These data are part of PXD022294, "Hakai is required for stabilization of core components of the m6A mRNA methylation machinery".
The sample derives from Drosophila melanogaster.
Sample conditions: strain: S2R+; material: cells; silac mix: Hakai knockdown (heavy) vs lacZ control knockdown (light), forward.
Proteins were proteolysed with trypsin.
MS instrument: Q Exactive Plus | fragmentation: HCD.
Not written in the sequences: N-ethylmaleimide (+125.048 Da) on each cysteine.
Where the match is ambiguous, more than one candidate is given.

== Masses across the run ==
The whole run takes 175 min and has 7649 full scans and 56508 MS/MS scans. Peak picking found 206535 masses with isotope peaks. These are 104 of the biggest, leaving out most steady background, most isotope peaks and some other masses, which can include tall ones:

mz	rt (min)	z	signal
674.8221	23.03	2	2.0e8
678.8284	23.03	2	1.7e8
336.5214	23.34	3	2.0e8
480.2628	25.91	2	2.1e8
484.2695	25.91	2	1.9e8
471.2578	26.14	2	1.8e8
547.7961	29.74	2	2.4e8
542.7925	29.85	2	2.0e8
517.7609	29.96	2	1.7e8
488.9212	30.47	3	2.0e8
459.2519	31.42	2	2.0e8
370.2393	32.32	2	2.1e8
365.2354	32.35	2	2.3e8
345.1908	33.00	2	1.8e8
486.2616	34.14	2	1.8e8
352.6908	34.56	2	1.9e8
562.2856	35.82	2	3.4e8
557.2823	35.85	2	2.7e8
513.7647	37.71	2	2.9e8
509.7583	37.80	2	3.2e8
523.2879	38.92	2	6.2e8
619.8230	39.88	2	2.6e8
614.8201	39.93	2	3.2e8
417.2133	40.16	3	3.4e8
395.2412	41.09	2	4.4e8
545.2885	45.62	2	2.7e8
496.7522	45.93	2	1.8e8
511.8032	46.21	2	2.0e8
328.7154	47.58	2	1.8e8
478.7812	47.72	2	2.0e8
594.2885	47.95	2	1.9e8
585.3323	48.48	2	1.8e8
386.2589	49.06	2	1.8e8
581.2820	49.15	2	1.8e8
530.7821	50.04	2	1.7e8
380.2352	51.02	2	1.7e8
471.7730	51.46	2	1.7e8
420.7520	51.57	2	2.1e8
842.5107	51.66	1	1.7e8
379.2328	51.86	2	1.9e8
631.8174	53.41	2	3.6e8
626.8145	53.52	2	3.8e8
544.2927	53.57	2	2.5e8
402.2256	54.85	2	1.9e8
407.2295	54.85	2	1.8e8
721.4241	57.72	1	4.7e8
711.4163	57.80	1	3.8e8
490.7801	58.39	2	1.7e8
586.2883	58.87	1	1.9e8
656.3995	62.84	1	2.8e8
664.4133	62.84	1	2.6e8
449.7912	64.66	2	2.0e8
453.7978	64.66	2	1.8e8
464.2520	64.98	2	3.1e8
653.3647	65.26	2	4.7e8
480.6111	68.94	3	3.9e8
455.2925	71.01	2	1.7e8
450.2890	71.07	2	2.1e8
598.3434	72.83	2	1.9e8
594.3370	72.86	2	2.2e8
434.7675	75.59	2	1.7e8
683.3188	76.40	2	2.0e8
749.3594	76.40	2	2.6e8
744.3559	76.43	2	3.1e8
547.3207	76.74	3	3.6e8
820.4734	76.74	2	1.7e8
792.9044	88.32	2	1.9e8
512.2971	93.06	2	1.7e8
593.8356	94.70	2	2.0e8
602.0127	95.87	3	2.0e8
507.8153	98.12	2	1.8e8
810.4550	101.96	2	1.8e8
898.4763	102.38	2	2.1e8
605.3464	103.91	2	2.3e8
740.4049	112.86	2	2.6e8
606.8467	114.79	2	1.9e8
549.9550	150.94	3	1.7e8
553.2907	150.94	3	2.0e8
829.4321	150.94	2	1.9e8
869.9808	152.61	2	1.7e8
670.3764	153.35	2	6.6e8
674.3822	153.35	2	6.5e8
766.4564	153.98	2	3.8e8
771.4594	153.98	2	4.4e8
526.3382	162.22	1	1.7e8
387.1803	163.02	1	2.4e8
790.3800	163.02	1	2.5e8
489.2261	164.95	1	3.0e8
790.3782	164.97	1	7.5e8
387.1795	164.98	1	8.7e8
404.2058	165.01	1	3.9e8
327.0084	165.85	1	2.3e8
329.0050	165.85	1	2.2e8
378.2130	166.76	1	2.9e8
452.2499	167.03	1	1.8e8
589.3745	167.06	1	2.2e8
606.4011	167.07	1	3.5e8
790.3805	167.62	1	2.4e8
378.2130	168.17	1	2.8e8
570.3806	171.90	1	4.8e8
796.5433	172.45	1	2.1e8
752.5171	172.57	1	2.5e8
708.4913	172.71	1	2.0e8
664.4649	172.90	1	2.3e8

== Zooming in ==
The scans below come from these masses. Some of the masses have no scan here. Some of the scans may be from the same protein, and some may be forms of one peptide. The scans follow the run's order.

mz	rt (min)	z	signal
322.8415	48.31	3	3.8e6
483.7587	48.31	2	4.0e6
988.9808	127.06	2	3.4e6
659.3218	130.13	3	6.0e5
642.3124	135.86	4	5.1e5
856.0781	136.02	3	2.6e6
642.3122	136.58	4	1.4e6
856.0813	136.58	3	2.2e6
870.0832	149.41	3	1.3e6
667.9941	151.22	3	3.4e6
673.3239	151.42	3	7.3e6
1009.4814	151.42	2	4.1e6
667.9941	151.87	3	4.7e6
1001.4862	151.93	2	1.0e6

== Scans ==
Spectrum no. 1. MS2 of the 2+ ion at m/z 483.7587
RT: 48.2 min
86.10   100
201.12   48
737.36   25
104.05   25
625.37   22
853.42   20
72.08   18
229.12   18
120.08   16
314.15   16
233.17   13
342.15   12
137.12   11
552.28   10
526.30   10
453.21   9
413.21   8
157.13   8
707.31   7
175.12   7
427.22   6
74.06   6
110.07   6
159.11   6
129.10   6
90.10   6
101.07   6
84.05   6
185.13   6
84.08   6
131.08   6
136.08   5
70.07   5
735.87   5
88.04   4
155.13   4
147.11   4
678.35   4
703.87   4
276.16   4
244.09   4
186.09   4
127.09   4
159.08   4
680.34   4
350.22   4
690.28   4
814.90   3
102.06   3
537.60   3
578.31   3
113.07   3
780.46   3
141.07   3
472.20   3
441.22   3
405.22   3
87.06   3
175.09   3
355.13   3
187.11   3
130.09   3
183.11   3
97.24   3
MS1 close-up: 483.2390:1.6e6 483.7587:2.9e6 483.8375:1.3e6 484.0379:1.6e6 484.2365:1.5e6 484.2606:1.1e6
Candidate peptides:
1. LCVLHEK (high, 99%)
From: Albumin (ALB, P02769, Bos taurus), a common contaminant
Assigned peaks: V immonium (72.08); E-H2O immonium (84.05); K-NH3 immonium (84.08); L/I immonium (86.10); E immonium (102.06); H immonium (110.07); y1-H2O+ (129.10); y1-NH3+ (130.09); y1+ (147.11); y2+ (276.16); a2+ (314.15); b2+ (342.15); int. VLH (350.22); y3+ (413.21); y6++ (427.22); b3+ (441.22); y4+ (526.30); y5+ (625.37); y6+ (853.42)

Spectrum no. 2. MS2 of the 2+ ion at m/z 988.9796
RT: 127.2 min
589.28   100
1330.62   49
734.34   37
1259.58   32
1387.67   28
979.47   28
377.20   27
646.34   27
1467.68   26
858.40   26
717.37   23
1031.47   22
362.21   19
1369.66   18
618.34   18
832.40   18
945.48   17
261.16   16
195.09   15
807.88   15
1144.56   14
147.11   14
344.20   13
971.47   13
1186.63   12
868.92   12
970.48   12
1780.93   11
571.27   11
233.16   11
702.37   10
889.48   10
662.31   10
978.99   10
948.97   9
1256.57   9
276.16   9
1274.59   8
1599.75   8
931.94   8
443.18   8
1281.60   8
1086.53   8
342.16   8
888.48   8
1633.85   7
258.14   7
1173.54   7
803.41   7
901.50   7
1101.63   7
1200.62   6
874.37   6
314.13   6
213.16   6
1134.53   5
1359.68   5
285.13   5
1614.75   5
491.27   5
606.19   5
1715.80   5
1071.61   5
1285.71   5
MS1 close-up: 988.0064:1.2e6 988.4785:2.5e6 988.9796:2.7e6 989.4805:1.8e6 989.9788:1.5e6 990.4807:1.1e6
Candidate peptides:
1. LFTFHADICTLPDTEK selected as M+1 (high, 99%)
From: Albumin (ALB, P02769, Bos taurus), a common contaminant
Assigned peaks: y1+ (147.11); a2+ (233.16); y2-H2O+ (258.14); b2+ (261.16); y2+ (276.16); int. FH (285.13); int. PDT (314.13); b3-H2O+ (344.20); b3+ (362.21); y3+ (377.20); int. PDTE (443.18); b4-H2O+ (491.27); y5-H2O+ (571.27); y5+ (589.28); a5+ (618.34); b5+ (646.34); y6+ (702.37); b6+ (717.37); y12++ (734.34); y7+ (803.41); y13++ (807.88); b7+ (832.40); y14++ (858.40); y15++ (931.94); b8+ (945.48); precursor-H2O++ (979.47); y8+ (1031.47); y9+ (1144.56); b9+ (1173.54); b10-H2O+ (1256.57); y10+ (1259.58); b10+ (1274.59); y11+ (1330.62); a11+ (1359.68); b11-H2O+ (1369.66); b11+ (1387.67); y12+ (1467.68); b13+ (1599.75); y13+ (1614.75); y14+ (1715.80)

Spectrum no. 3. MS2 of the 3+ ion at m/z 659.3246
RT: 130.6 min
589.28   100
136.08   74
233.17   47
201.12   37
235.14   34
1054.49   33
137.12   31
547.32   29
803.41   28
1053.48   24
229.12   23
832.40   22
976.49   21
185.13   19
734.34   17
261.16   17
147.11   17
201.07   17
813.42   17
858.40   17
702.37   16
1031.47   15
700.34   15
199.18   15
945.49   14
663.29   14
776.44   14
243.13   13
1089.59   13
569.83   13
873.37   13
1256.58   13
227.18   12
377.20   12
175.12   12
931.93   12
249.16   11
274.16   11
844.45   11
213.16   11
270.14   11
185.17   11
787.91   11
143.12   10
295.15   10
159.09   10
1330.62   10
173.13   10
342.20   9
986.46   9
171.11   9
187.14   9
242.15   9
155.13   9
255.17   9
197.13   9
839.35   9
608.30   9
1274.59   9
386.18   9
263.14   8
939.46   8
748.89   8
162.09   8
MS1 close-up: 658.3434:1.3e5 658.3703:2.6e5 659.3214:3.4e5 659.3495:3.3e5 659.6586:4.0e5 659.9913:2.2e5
Candidate peptides:
1. LFTFHADICTLPDTEK (high, 99%)
From: Albumin (ALB, P02769, Bos taurus), a common contaminant
Assigned peaks: y1+ (147.11); a2+ (233.17); b2+ (261.16); y5++ (295.15); y3+ (377.20); int. TFH (386.18); y5+ (589.28); y6+ (702.37); y12++ (734.34); y7+ (803.41); b7+ (832.40); y14++ (858.40); y15++ (931.93); b8+ (945.49); y8+ (1031.47); b10-H2O+ (1256.58); b10+ (1274.59); y11+ (1330.62)

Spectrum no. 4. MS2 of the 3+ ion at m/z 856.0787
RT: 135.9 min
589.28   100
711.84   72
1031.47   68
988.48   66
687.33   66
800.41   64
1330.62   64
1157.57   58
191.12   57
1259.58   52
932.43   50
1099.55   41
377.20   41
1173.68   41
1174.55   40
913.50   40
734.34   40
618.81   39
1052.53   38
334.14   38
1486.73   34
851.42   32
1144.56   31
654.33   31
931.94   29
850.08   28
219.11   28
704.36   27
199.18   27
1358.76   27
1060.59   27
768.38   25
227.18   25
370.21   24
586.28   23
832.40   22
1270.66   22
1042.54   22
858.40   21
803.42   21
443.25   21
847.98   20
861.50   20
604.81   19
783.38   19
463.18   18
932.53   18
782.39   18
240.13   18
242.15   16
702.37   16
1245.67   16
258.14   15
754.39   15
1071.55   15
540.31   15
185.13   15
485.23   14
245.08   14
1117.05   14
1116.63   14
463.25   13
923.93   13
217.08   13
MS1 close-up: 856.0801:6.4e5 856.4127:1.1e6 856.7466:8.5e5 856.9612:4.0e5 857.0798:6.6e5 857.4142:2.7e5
Relative to scan 3, this peptide measures about 590.26 Da heavier. The peaks in common include scan 3's y5+, y6+, y7+, y8+, y11+, y12++, y14++ and y15++.
Candidate peptides:
1. AFDEKLFTFHADICTLPDTEK (high, 99%)
From: Albumin (ALB, P02769, Bos taurus), a common contaminant
Assigned peaks: a2+ (191.12); int. DT (217.08); b2+ (219.11); int. DE (245.08); y2-H2O+ (258.14); b3+ (334.14); y3+ (377.20); b4+ (463.18); y5+ (589.28); b10++ (618.81); b11++ (654.33); b6-NH3+ (687.33); y6+ (702.37); b6+ (704.36); b12++ (711.84); y12++ (734.34); b13++ (768.38); y19+++ (783.38); y7+ (803.42); y20+++ (832.40); precursor-H2O+++ (850.08); y14++ (858.40); b15-H2O++ (923.93); y15++ (931.94); y15++ isotope (932.43); y16++ (988.48); y8+ (1031.47); y17++ (1052.53); a9+ (1071.55); b9+ (1099.55); y18++ (1117.05); y9+ (1144.56); y19++ (1174.55); y10+ (1259.58); y11+ (1330.62)

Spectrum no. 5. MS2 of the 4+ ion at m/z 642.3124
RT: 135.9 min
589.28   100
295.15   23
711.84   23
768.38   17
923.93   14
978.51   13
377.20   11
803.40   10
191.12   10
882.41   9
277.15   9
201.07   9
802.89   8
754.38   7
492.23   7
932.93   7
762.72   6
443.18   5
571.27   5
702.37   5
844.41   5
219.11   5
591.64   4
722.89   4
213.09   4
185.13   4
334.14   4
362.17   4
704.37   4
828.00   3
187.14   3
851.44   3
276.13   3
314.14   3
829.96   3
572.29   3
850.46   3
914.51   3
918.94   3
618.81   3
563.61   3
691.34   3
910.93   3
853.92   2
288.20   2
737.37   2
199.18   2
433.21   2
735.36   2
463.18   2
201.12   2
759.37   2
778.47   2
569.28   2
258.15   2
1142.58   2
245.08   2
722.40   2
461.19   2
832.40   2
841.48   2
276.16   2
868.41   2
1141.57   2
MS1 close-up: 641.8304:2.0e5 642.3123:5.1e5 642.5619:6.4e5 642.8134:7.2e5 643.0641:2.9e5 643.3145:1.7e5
The same neutral mass as scan 4, in a different charge state and at about the same time. The peaks in common include that scan's b6+, b10++, b12++, b13++, y3+, y5+, y6+ and y20+++.
Candidate peptides:
1. AFDEKLFTFHADICTLPDTEK (high, 99%)
From: Albumin (ALB, P02769, Bos taurus), a common contaminant
Assigned peaks: a2+ (191.12); int. PD (213.09); b2+ (219.11); int. DE (245.08); y2-H2O+ (258.15); y2+ (276.16); y5++ (295.15); int. PDT (314.14); b3+ (334.14); y3+ (377.20); int. PDTE (443.18); b4+ (463.18); y4+ (492.23); y5-H2O+ (571.27); y5+ (589.28); b10++ (618.81); y6+ (702.37); b6+ (704.37); b12++ (711.84); b13-H2O++ (759.37); b13++ (768.38); y20+++ (832.40); b14++ (882.41); b15-H2O++ (923.93); b15++ (932.93)

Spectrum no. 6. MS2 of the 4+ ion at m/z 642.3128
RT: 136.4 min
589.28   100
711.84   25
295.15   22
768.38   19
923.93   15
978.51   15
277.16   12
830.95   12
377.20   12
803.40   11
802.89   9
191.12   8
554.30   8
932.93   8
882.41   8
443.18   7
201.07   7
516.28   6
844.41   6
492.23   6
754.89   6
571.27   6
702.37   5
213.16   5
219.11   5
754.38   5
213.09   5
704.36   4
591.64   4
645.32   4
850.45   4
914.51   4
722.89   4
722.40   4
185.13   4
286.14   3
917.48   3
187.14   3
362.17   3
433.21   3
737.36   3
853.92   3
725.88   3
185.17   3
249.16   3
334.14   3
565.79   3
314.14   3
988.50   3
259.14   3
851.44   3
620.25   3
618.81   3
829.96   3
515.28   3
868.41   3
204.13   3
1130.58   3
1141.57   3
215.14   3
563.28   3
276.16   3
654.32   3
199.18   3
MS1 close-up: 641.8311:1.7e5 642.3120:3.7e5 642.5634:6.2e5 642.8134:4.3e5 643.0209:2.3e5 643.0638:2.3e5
Same precursor as scan 5. Shared peaks include that scan's b14++, b15++, y2+, y3+, y4+, y5+, y5++ and y6+.
Candidate peptides:
1. AFDEKLFTFHADICTLPDTEK (high, 99%)
From: Albumin (ALB, P02769, Bos taurus), a common contaminant
Assigned peaks: int. TL-CO (187.14); a2+ (191.12); int. PD (213.09); int. TL (215.14); b2+ (219.11); y2+ (276.16); y5-H2O++ (286.14); y5++ (295.15); int. PDT (314.14); b3+ (334.14); y3+ (377.20); int. PDTE (443.18); y4+ (492.23); y5-H2O+ (571.27); y5+ (589.28); b10++ (618.81); b11-H2O++ (645.32); b11++ (654.32); y6+ (702.37); b6+ (704.36); b12++ (711.84); b13++ (768.38); b14++ (882.41); b15-H2O++ (923.93); b15++ (932.93)

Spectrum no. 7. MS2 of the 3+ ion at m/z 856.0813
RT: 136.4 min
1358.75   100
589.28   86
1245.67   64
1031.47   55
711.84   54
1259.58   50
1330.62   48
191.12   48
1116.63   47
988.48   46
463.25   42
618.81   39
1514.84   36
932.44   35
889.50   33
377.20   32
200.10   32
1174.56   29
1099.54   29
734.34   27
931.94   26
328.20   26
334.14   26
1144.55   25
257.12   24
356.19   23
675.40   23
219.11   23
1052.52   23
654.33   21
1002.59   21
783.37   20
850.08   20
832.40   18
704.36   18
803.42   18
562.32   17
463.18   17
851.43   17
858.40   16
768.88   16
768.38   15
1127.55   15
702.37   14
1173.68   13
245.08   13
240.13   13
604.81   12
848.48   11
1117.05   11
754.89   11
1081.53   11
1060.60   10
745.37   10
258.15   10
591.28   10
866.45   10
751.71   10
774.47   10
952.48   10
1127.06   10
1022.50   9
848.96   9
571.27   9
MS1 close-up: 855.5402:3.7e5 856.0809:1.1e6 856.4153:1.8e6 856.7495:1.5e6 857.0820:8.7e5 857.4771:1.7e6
Same neutral mass as scan 6, in a different charge state and at about the same time. The peaks in common include scan 6's b6+, b10++, b11++, b12++, b13++, y3+, y5+ and y6+.
Candidate peptides:
1. AFDEKLFTFHADICTLPDTEK (high, 99%)
From: Albumin (ALB, P02769, Bos taurus), a common contaminant
Assigned peaks: a2+ (191.12); b2+ (219.11); int. DE (245.08); y2-H2O+ (258.15); b3+ (334.14); y3+ (377.20); b4+ (463.18); y5-H2O+ (571.27); y5+ (589.28); b5+ (591.28); b10++ (618.81); b11++ (654.33); y6+ (702.37); b6+ (704.36); b12++ (711.84); y12++ (734.34); b13++ (768.38); b13++ isotope (768.88); y19+++ (783.37); y7+ (803.42); y20+++ (832.40); precursor-H2O+++ (850.08); b7+ (851.43); y14++ (858.40); y15++ (931.94); y15++ isotope (932.44); b8+ (952.48); y16++ (988.48); y8+ (1031.47); y17++ (1052.52); b9-H2O+ (1081.53); b9+ (1099.54); y18++ (1117.05); y9+ (1144.55); y19++ (1174.56); y10+ (1259.58); y11+ (1330.62)

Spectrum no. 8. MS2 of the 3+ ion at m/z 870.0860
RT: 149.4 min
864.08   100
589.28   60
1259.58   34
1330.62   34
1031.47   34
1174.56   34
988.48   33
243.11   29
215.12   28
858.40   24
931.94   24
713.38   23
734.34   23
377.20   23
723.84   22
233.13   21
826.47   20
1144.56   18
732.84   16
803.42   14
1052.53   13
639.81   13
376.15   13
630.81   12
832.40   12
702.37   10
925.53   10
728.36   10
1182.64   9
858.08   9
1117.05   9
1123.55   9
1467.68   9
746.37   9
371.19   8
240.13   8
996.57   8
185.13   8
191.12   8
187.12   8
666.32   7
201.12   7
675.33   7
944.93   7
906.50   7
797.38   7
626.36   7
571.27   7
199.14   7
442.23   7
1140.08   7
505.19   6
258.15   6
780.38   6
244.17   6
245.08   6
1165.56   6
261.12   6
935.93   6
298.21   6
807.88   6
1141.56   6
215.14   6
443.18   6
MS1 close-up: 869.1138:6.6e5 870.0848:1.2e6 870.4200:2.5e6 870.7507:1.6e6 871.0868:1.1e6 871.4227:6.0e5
Against scan 6, this peptide measures about 42.01 Da heavier. The peaks in common include scan 6's y3+, y5+ and y6+. Moved by the same mass, divided by the ion's charge: that scan's b2+ to 261.12, b3+ to 376.15, b6+ to 746.37, b10++ to 639.81, b11++ to 675.33.
Candidate peptides:
1. (ac)-AFDEKLFTFHADICTLPDTEK (medium, 80%)
From: Albumin (ALB, P02769, Bos taurus), a common contaminant, if the peptide is right
Assigned peaks: int. TL (215.14); a2+ (233.13); b2-H2O+ (243.11); int. DE (245.08); y2-H2O+ (258.15); b2+ (261.12); b3+ (376.15); y3+ (377.20); int. PDTE (443.18); b4+ (505.19); y5+ (589.28); b10-H2O++ (630.81); b10++ (639.81); b11-H2O++ (666.32); b11++ (675.33); y6+ (702.37); b12-H2O++ (723.84); b6-H2O+ (728.36); b12++ (732.84); y12++ (734.34); b6+ (746.37); b13-H2O++ (780.38); y7+ (803.42); y13++ (807.88); y20+++ (832.40); y14++ (858.40); precursor-H2O+++ (864.08); y15++ (931.94); b15-H2O++ (944.93); y16++ (988.48); y8+ (1031.47); y17++ (1052.53); y18++ (1117.05); b9-H2O+ (1123.55); b9+ (1141.56); y9+ (1144.56); y19-H2O++ (1165.56); y19++ (1174.56); y10+ (1259.58); y11+ (1330.62); y12+ (1467.68)

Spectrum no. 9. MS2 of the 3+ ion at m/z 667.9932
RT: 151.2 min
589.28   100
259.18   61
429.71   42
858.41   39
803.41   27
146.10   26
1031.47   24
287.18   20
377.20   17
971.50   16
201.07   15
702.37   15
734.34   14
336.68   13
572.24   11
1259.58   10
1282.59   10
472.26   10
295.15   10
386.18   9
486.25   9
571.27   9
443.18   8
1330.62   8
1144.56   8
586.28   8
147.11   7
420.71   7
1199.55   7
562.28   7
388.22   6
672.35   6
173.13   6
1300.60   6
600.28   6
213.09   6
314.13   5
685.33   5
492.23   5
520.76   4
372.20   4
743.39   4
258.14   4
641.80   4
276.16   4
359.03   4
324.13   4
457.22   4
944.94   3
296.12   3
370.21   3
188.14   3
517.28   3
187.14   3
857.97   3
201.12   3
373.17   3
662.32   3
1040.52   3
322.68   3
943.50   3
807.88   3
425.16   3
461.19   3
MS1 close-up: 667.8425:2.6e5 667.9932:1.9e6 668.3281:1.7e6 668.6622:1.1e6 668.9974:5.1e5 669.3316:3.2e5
Candidate peptides:
1. (+26)-LFTFHADICTLPDTEK (low, 45%)
From: Albumin (ALB, P02769, Bos taurus), a common contaminant, if the peptide is right
Assigned peaks: y1+ (147.11); int. PD (213.09); y2-H2O+ (258.14); a2+ (259.18); y2+ (276.16); b2+ (287.18); y5++ (295.15); int. PDT-H2O (296.12); int. PDT (314.13); int. HAD (324.13); b5++ (336.68); b3-H2O+ (370.21); b6++ (372.20); y3+ (377.20); int. TFH (386.18); b3+ (388.22); b7-H2O++ (420.71); b7++ (429.71); int. PDTE (443.18); int. TFHA (457.22); b8++ (486.25); y4+ (492.23); b4-H2O+ (517.28); y5-H2O+ (571.27); y5+ (589.28); b9++ (600.28); b10-H2O++ (641.80); precursor-NH3+++ (662.32); b5+ (672.35); y6+ (702.37); y12++ (734.34); b6+ (743.39); y7+ (803.41); y13++ (807.88); b7+ (858.41); a8+ (943.50); b8+ (971.50); y8+ (1031.47); y9+ (1144.56); b9+ (1199.55); y10+ (1259.58); b10-H2O+ (1282.59); b10+ (1300.60); y11+ (1330.62)

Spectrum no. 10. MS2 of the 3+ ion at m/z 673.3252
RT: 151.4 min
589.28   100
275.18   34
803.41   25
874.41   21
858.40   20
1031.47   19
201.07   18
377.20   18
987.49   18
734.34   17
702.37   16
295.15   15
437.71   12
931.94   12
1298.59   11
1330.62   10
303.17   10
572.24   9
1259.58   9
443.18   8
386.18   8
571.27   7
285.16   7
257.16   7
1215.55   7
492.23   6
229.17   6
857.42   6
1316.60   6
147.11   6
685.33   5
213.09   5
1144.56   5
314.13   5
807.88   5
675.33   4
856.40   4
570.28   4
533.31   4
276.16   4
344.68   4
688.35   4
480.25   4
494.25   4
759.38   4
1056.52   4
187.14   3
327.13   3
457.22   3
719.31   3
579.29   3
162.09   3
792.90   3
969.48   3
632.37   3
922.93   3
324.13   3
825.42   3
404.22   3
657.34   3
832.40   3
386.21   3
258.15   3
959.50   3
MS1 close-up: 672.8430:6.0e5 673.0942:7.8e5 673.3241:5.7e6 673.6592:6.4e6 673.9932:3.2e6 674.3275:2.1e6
Relative to scan 3, the neutral mass is about 42.00 Da heavier. Shared peaks include scan 3's y5++, y6+, y7+, y8+, y11+, y12++, y14++ and y15++. Moved by the same mass: scan 3's b2+ to 303.17, b7+ to 874.41, b8+ to 987.49, b10+ to 1316.60.
Candidate peptides:
1. (ac)-LFTFHADICTLPDTEK (medium, 70%)
From: Albumin (ALB, P02769, Bos taurus), a common contaminant, if the peptide is right
Assigned peaks: y1+ (147.11); int. PD (213.09); y2-H2O+ (258.15); a2+ (275.18); y2+ (276.16); b2-H2O+ (285.16); y5++ (295.15); b2+ (303.17); int. PDT (314.13); int. HAD (324.13); b5++ (344.68); y3+ (377.20); int. TFH (386.18); b3-H2O+ (386.21); b3+ (404.22); b7++ (437.71); int. PDTE (443.18); int. TFHA (457.22); y4+ (492.23); b8++ (494.25); y5-H2O+ (571.27); y5+ (589.28); b5+ (688.35); y6+ (702.37); y12++ (734.34); b6+ (759.38); y7+ (803.41); y13++ (807.88); b7-H2O+ (856.40); y14++ (858.40); b7+ (874.41); y15-H2O++ (922.93); y15++ (931.94); a8+ (959.50); b8-H2O+ (969.48); b8+ (987.49); y8+ (1031.47); y9+ (1144.56); b9+ (1215.55); y10+ (1259.58); b10-H2O+ (1298.59); b10+ (1316.60); y11+ (1330.62)

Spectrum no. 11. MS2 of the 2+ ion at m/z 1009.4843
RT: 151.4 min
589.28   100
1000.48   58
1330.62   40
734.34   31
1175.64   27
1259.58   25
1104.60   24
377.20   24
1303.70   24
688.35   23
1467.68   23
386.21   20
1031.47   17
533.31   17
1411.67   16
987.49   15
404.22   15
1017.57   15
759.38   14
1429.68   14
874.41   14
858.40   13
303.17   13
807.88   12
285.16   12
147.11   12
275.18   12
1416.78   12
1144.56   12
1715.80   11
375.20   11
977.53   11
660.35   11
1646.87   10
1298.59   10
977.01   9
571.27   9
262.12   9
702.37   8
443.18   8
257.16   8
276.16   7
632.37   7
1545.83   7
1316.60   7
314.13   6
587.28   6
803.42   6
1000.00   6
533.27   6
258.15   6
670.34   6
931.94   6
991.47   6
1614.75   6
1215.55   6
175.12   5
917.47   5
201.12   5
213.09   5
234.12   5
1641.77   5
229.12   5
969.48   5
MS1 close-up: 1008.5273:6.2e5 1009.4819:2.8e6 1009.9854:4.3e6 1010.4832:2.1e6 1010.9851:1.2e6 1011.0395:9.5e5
Relative to scan 3, this peptide measures about 42.00 Da heavier. Shared peaks include scan 3's y5+, y6+, y7+, y8+, y11+, y12++, y14++ and y15++. Shifted by that mass: that scan's b2+ to 303.17, b7+ to 874.41, b8+ to 987.49, b10+ to 1316.60.
Candidate peptides:
1. (ac)-LFTFHADICTLPDTEK (medium, 75%)
From: Albumin (ALB, P02769, Bos taurus), a common contaminant, if the peptide is right
Assigned peaks: y1+ (147.11); int. DI-CO (201.12); int. PD (213.09); int. DI (229.12); y2-H2O+ (258.15); a2+ (275.18); y2+ (276.16); b2-H2O+ (285.16); b2+ (303.17); int. PDT (314.13); y3+ (377.20); b3-H2O+ (386.21); b3+ (404.22); int. PDTE (443.18); b4-H2O+ (533.27); y5-H2O+ (571.27); y5+ (589.28); a5+ (660.35); b5-H2O+ (670.34); b5+ (688.35); y6+ (702.37); y12++ (734.34); b6+ (759.38); y7+ (803.42); y13++ (807.88); y14++ (858.40); b7+ (874.41); y15++ (931.94); b8-H2O+ (969.48); b8+ (987.49); precursor-H2O++ (1000.48); y8+ (1031.47); y9+ (1144.56); b9+ (1215.55); y10+ (1259.58); b10-H2O+ (1298.59); b10+ (1316.60); y11+ (1330.62); b11-H2O+ (1411.67); b11+ (1429.68); y12+ (1467.68); y13+ (1614.75); b13+ (1641.77); y14+ (1715.80)

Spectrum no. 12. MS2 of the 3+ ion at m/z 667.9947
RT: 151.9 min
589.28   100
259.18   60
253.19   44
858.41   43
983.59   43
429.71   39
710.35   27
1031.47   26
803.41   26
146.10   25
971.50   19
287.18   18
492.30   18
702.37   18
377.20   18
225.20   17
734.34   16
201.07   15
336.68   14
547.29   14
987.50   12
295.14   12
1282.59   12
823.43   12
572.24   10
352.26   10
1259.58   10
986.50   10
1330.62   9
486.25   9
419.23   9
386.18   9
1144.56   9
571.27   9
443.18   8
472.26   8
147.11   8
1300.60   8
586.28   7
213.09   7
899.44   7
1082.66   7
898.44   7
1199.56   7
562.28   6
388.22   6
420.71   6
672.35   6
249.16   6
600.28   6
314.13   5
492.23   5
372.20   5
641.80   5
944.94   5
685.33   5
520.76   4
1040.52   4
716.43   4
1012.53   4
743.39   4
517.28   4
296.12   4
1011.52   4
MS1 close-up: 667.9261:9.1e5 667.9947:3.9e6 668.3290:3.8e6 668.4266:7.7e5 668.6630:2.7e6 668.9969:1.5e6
Candidate peptides:
1. (+26)-LFTFHADICTLPDTEK (low, 45%)
From: Albumin (ALB, P02769, Bos taurus), a common contaminant, if the peptide is right
Assigned peaks: y1+ (147.11); int. PD (213.09); a2+ (259.18); b2+ (287.18); y5++ (295.14); int. PDT-H2O (296.12); int. PDT (314.13); b5++ (336.68); b6++ (372.20); y3+ (377.20); int. TFH (386.18); b3+ (388.22); b7-H2O++ (420.71); b7++ (429.71); int. PDTE (443.18); b8++ (486.25); y4+ (492.23); b4-H2O+ (517.28); y5-H2O+ (571.27); y5+ (589.28); b9++ (600.28); b10-H2O++ (641.80); b5+ (672.35); y6+ (702.37); y12++ (734.34); b6+ (743.39); y7+ (803.41); b7+ (858.41); b8+ (971.50); y8+ (1031.47); y9+ (1144.56); b9+ (1199.56); y10+ (1259.58); b10-H2O+ (1282.59); b10+ (1300.60); y11+ (1330.62)

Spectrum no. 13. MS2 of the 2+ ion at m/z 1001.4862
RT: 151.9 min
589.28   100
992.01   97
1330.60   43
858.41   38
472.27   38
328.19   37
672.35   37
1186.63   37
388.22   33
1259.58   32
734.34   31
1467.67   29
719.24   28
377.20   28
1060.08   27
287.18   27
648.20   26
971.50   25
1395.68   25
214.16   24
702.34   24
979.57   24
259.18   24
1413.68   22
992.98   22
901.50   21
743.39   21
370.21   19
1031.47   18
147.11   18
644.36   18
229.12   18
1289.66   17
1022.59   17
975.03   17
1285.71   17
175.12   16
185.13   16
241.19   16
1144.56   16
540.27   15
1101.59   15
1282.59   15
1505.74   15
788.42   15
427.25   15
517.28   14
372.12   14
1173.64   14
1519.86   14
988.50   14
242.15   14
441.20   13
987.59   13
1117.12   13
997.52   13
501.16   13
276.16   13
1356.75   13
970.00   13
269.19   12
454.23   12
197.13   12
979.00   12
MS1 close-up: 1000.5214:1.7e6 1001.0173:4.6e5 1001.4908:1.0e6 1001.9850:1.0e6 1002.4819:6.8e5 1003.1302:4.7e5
Relative to scan 3, the neutral mass is about 26.01 Da heavier. The peaks in common include scan 3's y1+, y3+, y5+, y8+ and y12++. Moved by the same mass: that scan's b7+ to 858.41, b8+ to 971.50.
Candidate peptides:
1. (+26)-LFTFHADICTLPDTEK (fairly high, 85%)
From: Albumin (ALB, P02769, Bos taurus), a common contaminant
Assigned peaks: y1+ (147.11); int. DI (229.12); a2+ (259.18); y2+ (276.16); b2+ (287.18); b3-H2O+ (370.21); y3+ (377.20); b3+ (388.22); b4-H2O+ (517.28); y5+ (589.28); a5+ (644.36); b5+ (672.35); y12++ (734.34); b6+ (743.39); b7+ (858.41); b8+ (971.50); y8+ (1031.47); y9+ (1144.56); y10+ (1259.58); b10-H2O+ (1282.59); b11-H2O+ (1395.68); b11+ (1413.68); y12+ (1467.67)

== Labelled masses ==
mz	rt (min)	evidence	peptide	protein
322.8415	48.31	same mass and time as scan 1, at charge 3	LCVLHEK	ALB of Bos taurus, a contaminant
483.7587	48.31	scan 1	LCVLHEK	ALB of Bos taurus, a contaminant
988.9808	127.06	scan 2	LFTFHADICTLPDTEK selected as M+1	ALB of Bos taurus, a contaminant
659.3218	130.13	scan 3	LFTFHADICTLPDTEK	ALB of Bos taurus, a contaminant
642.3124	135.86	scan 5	AFDEKLFTFHADICTLPDTEK	ALB of Bos taurus, a contaminant
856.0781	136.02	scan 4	AFDEKLFTFHADICTLPDTEK	ALB of Bos taurus, a contaminant
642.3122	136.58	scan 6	AFDEKLFTFHADICTLPDTEK	ALB of Bos taurus, a contaminant
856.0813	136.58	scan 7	AFDEKLFTFHADICTLPDTEK	ALB of Bos taurus, a contaminant
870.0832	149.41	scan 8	(ac)-AFDEKLFTFHADICTLPDTEK (uncertain)	ALB of Bos taurus, a contaminant, if the peptide is right
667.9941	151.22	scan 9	(+26)-LFTFHADICTLPDTEK (only a guess)	ALB of Bos taurus, a contaminant, if the peptide is right
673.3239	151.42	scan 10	(ac)-LFTFHADICTLPDTEK (uncertain)	ALB of Bos taurus, a contaminant, if the peptide is right
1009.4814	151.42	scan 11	(ac)-LFTFHADICTLPDTEK (uncertain)	ALB of Bos taurus, a contaminant, if the peptide is right
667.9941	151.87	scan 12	(+26)-LFTFHADICTLPDTEK (only a guess)	ALB of Bos taurus, a contaminant, if the peptide is right
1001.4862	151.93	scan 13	(+26)-LFTFHADICTLPDTEK	ALB of Bos taurus, a contaminant

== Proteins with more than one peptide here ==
- Scans 1, 2, 3, 4, 5, 6, 7 and 13: 3 peptides of Albumin (ALB, P02769, Bos taurus), a common contaminant. These scans cover residues 483-489 and 524-544 of its 607 residues. Scans 8, 9, 10, 11 and 12 may belong here too.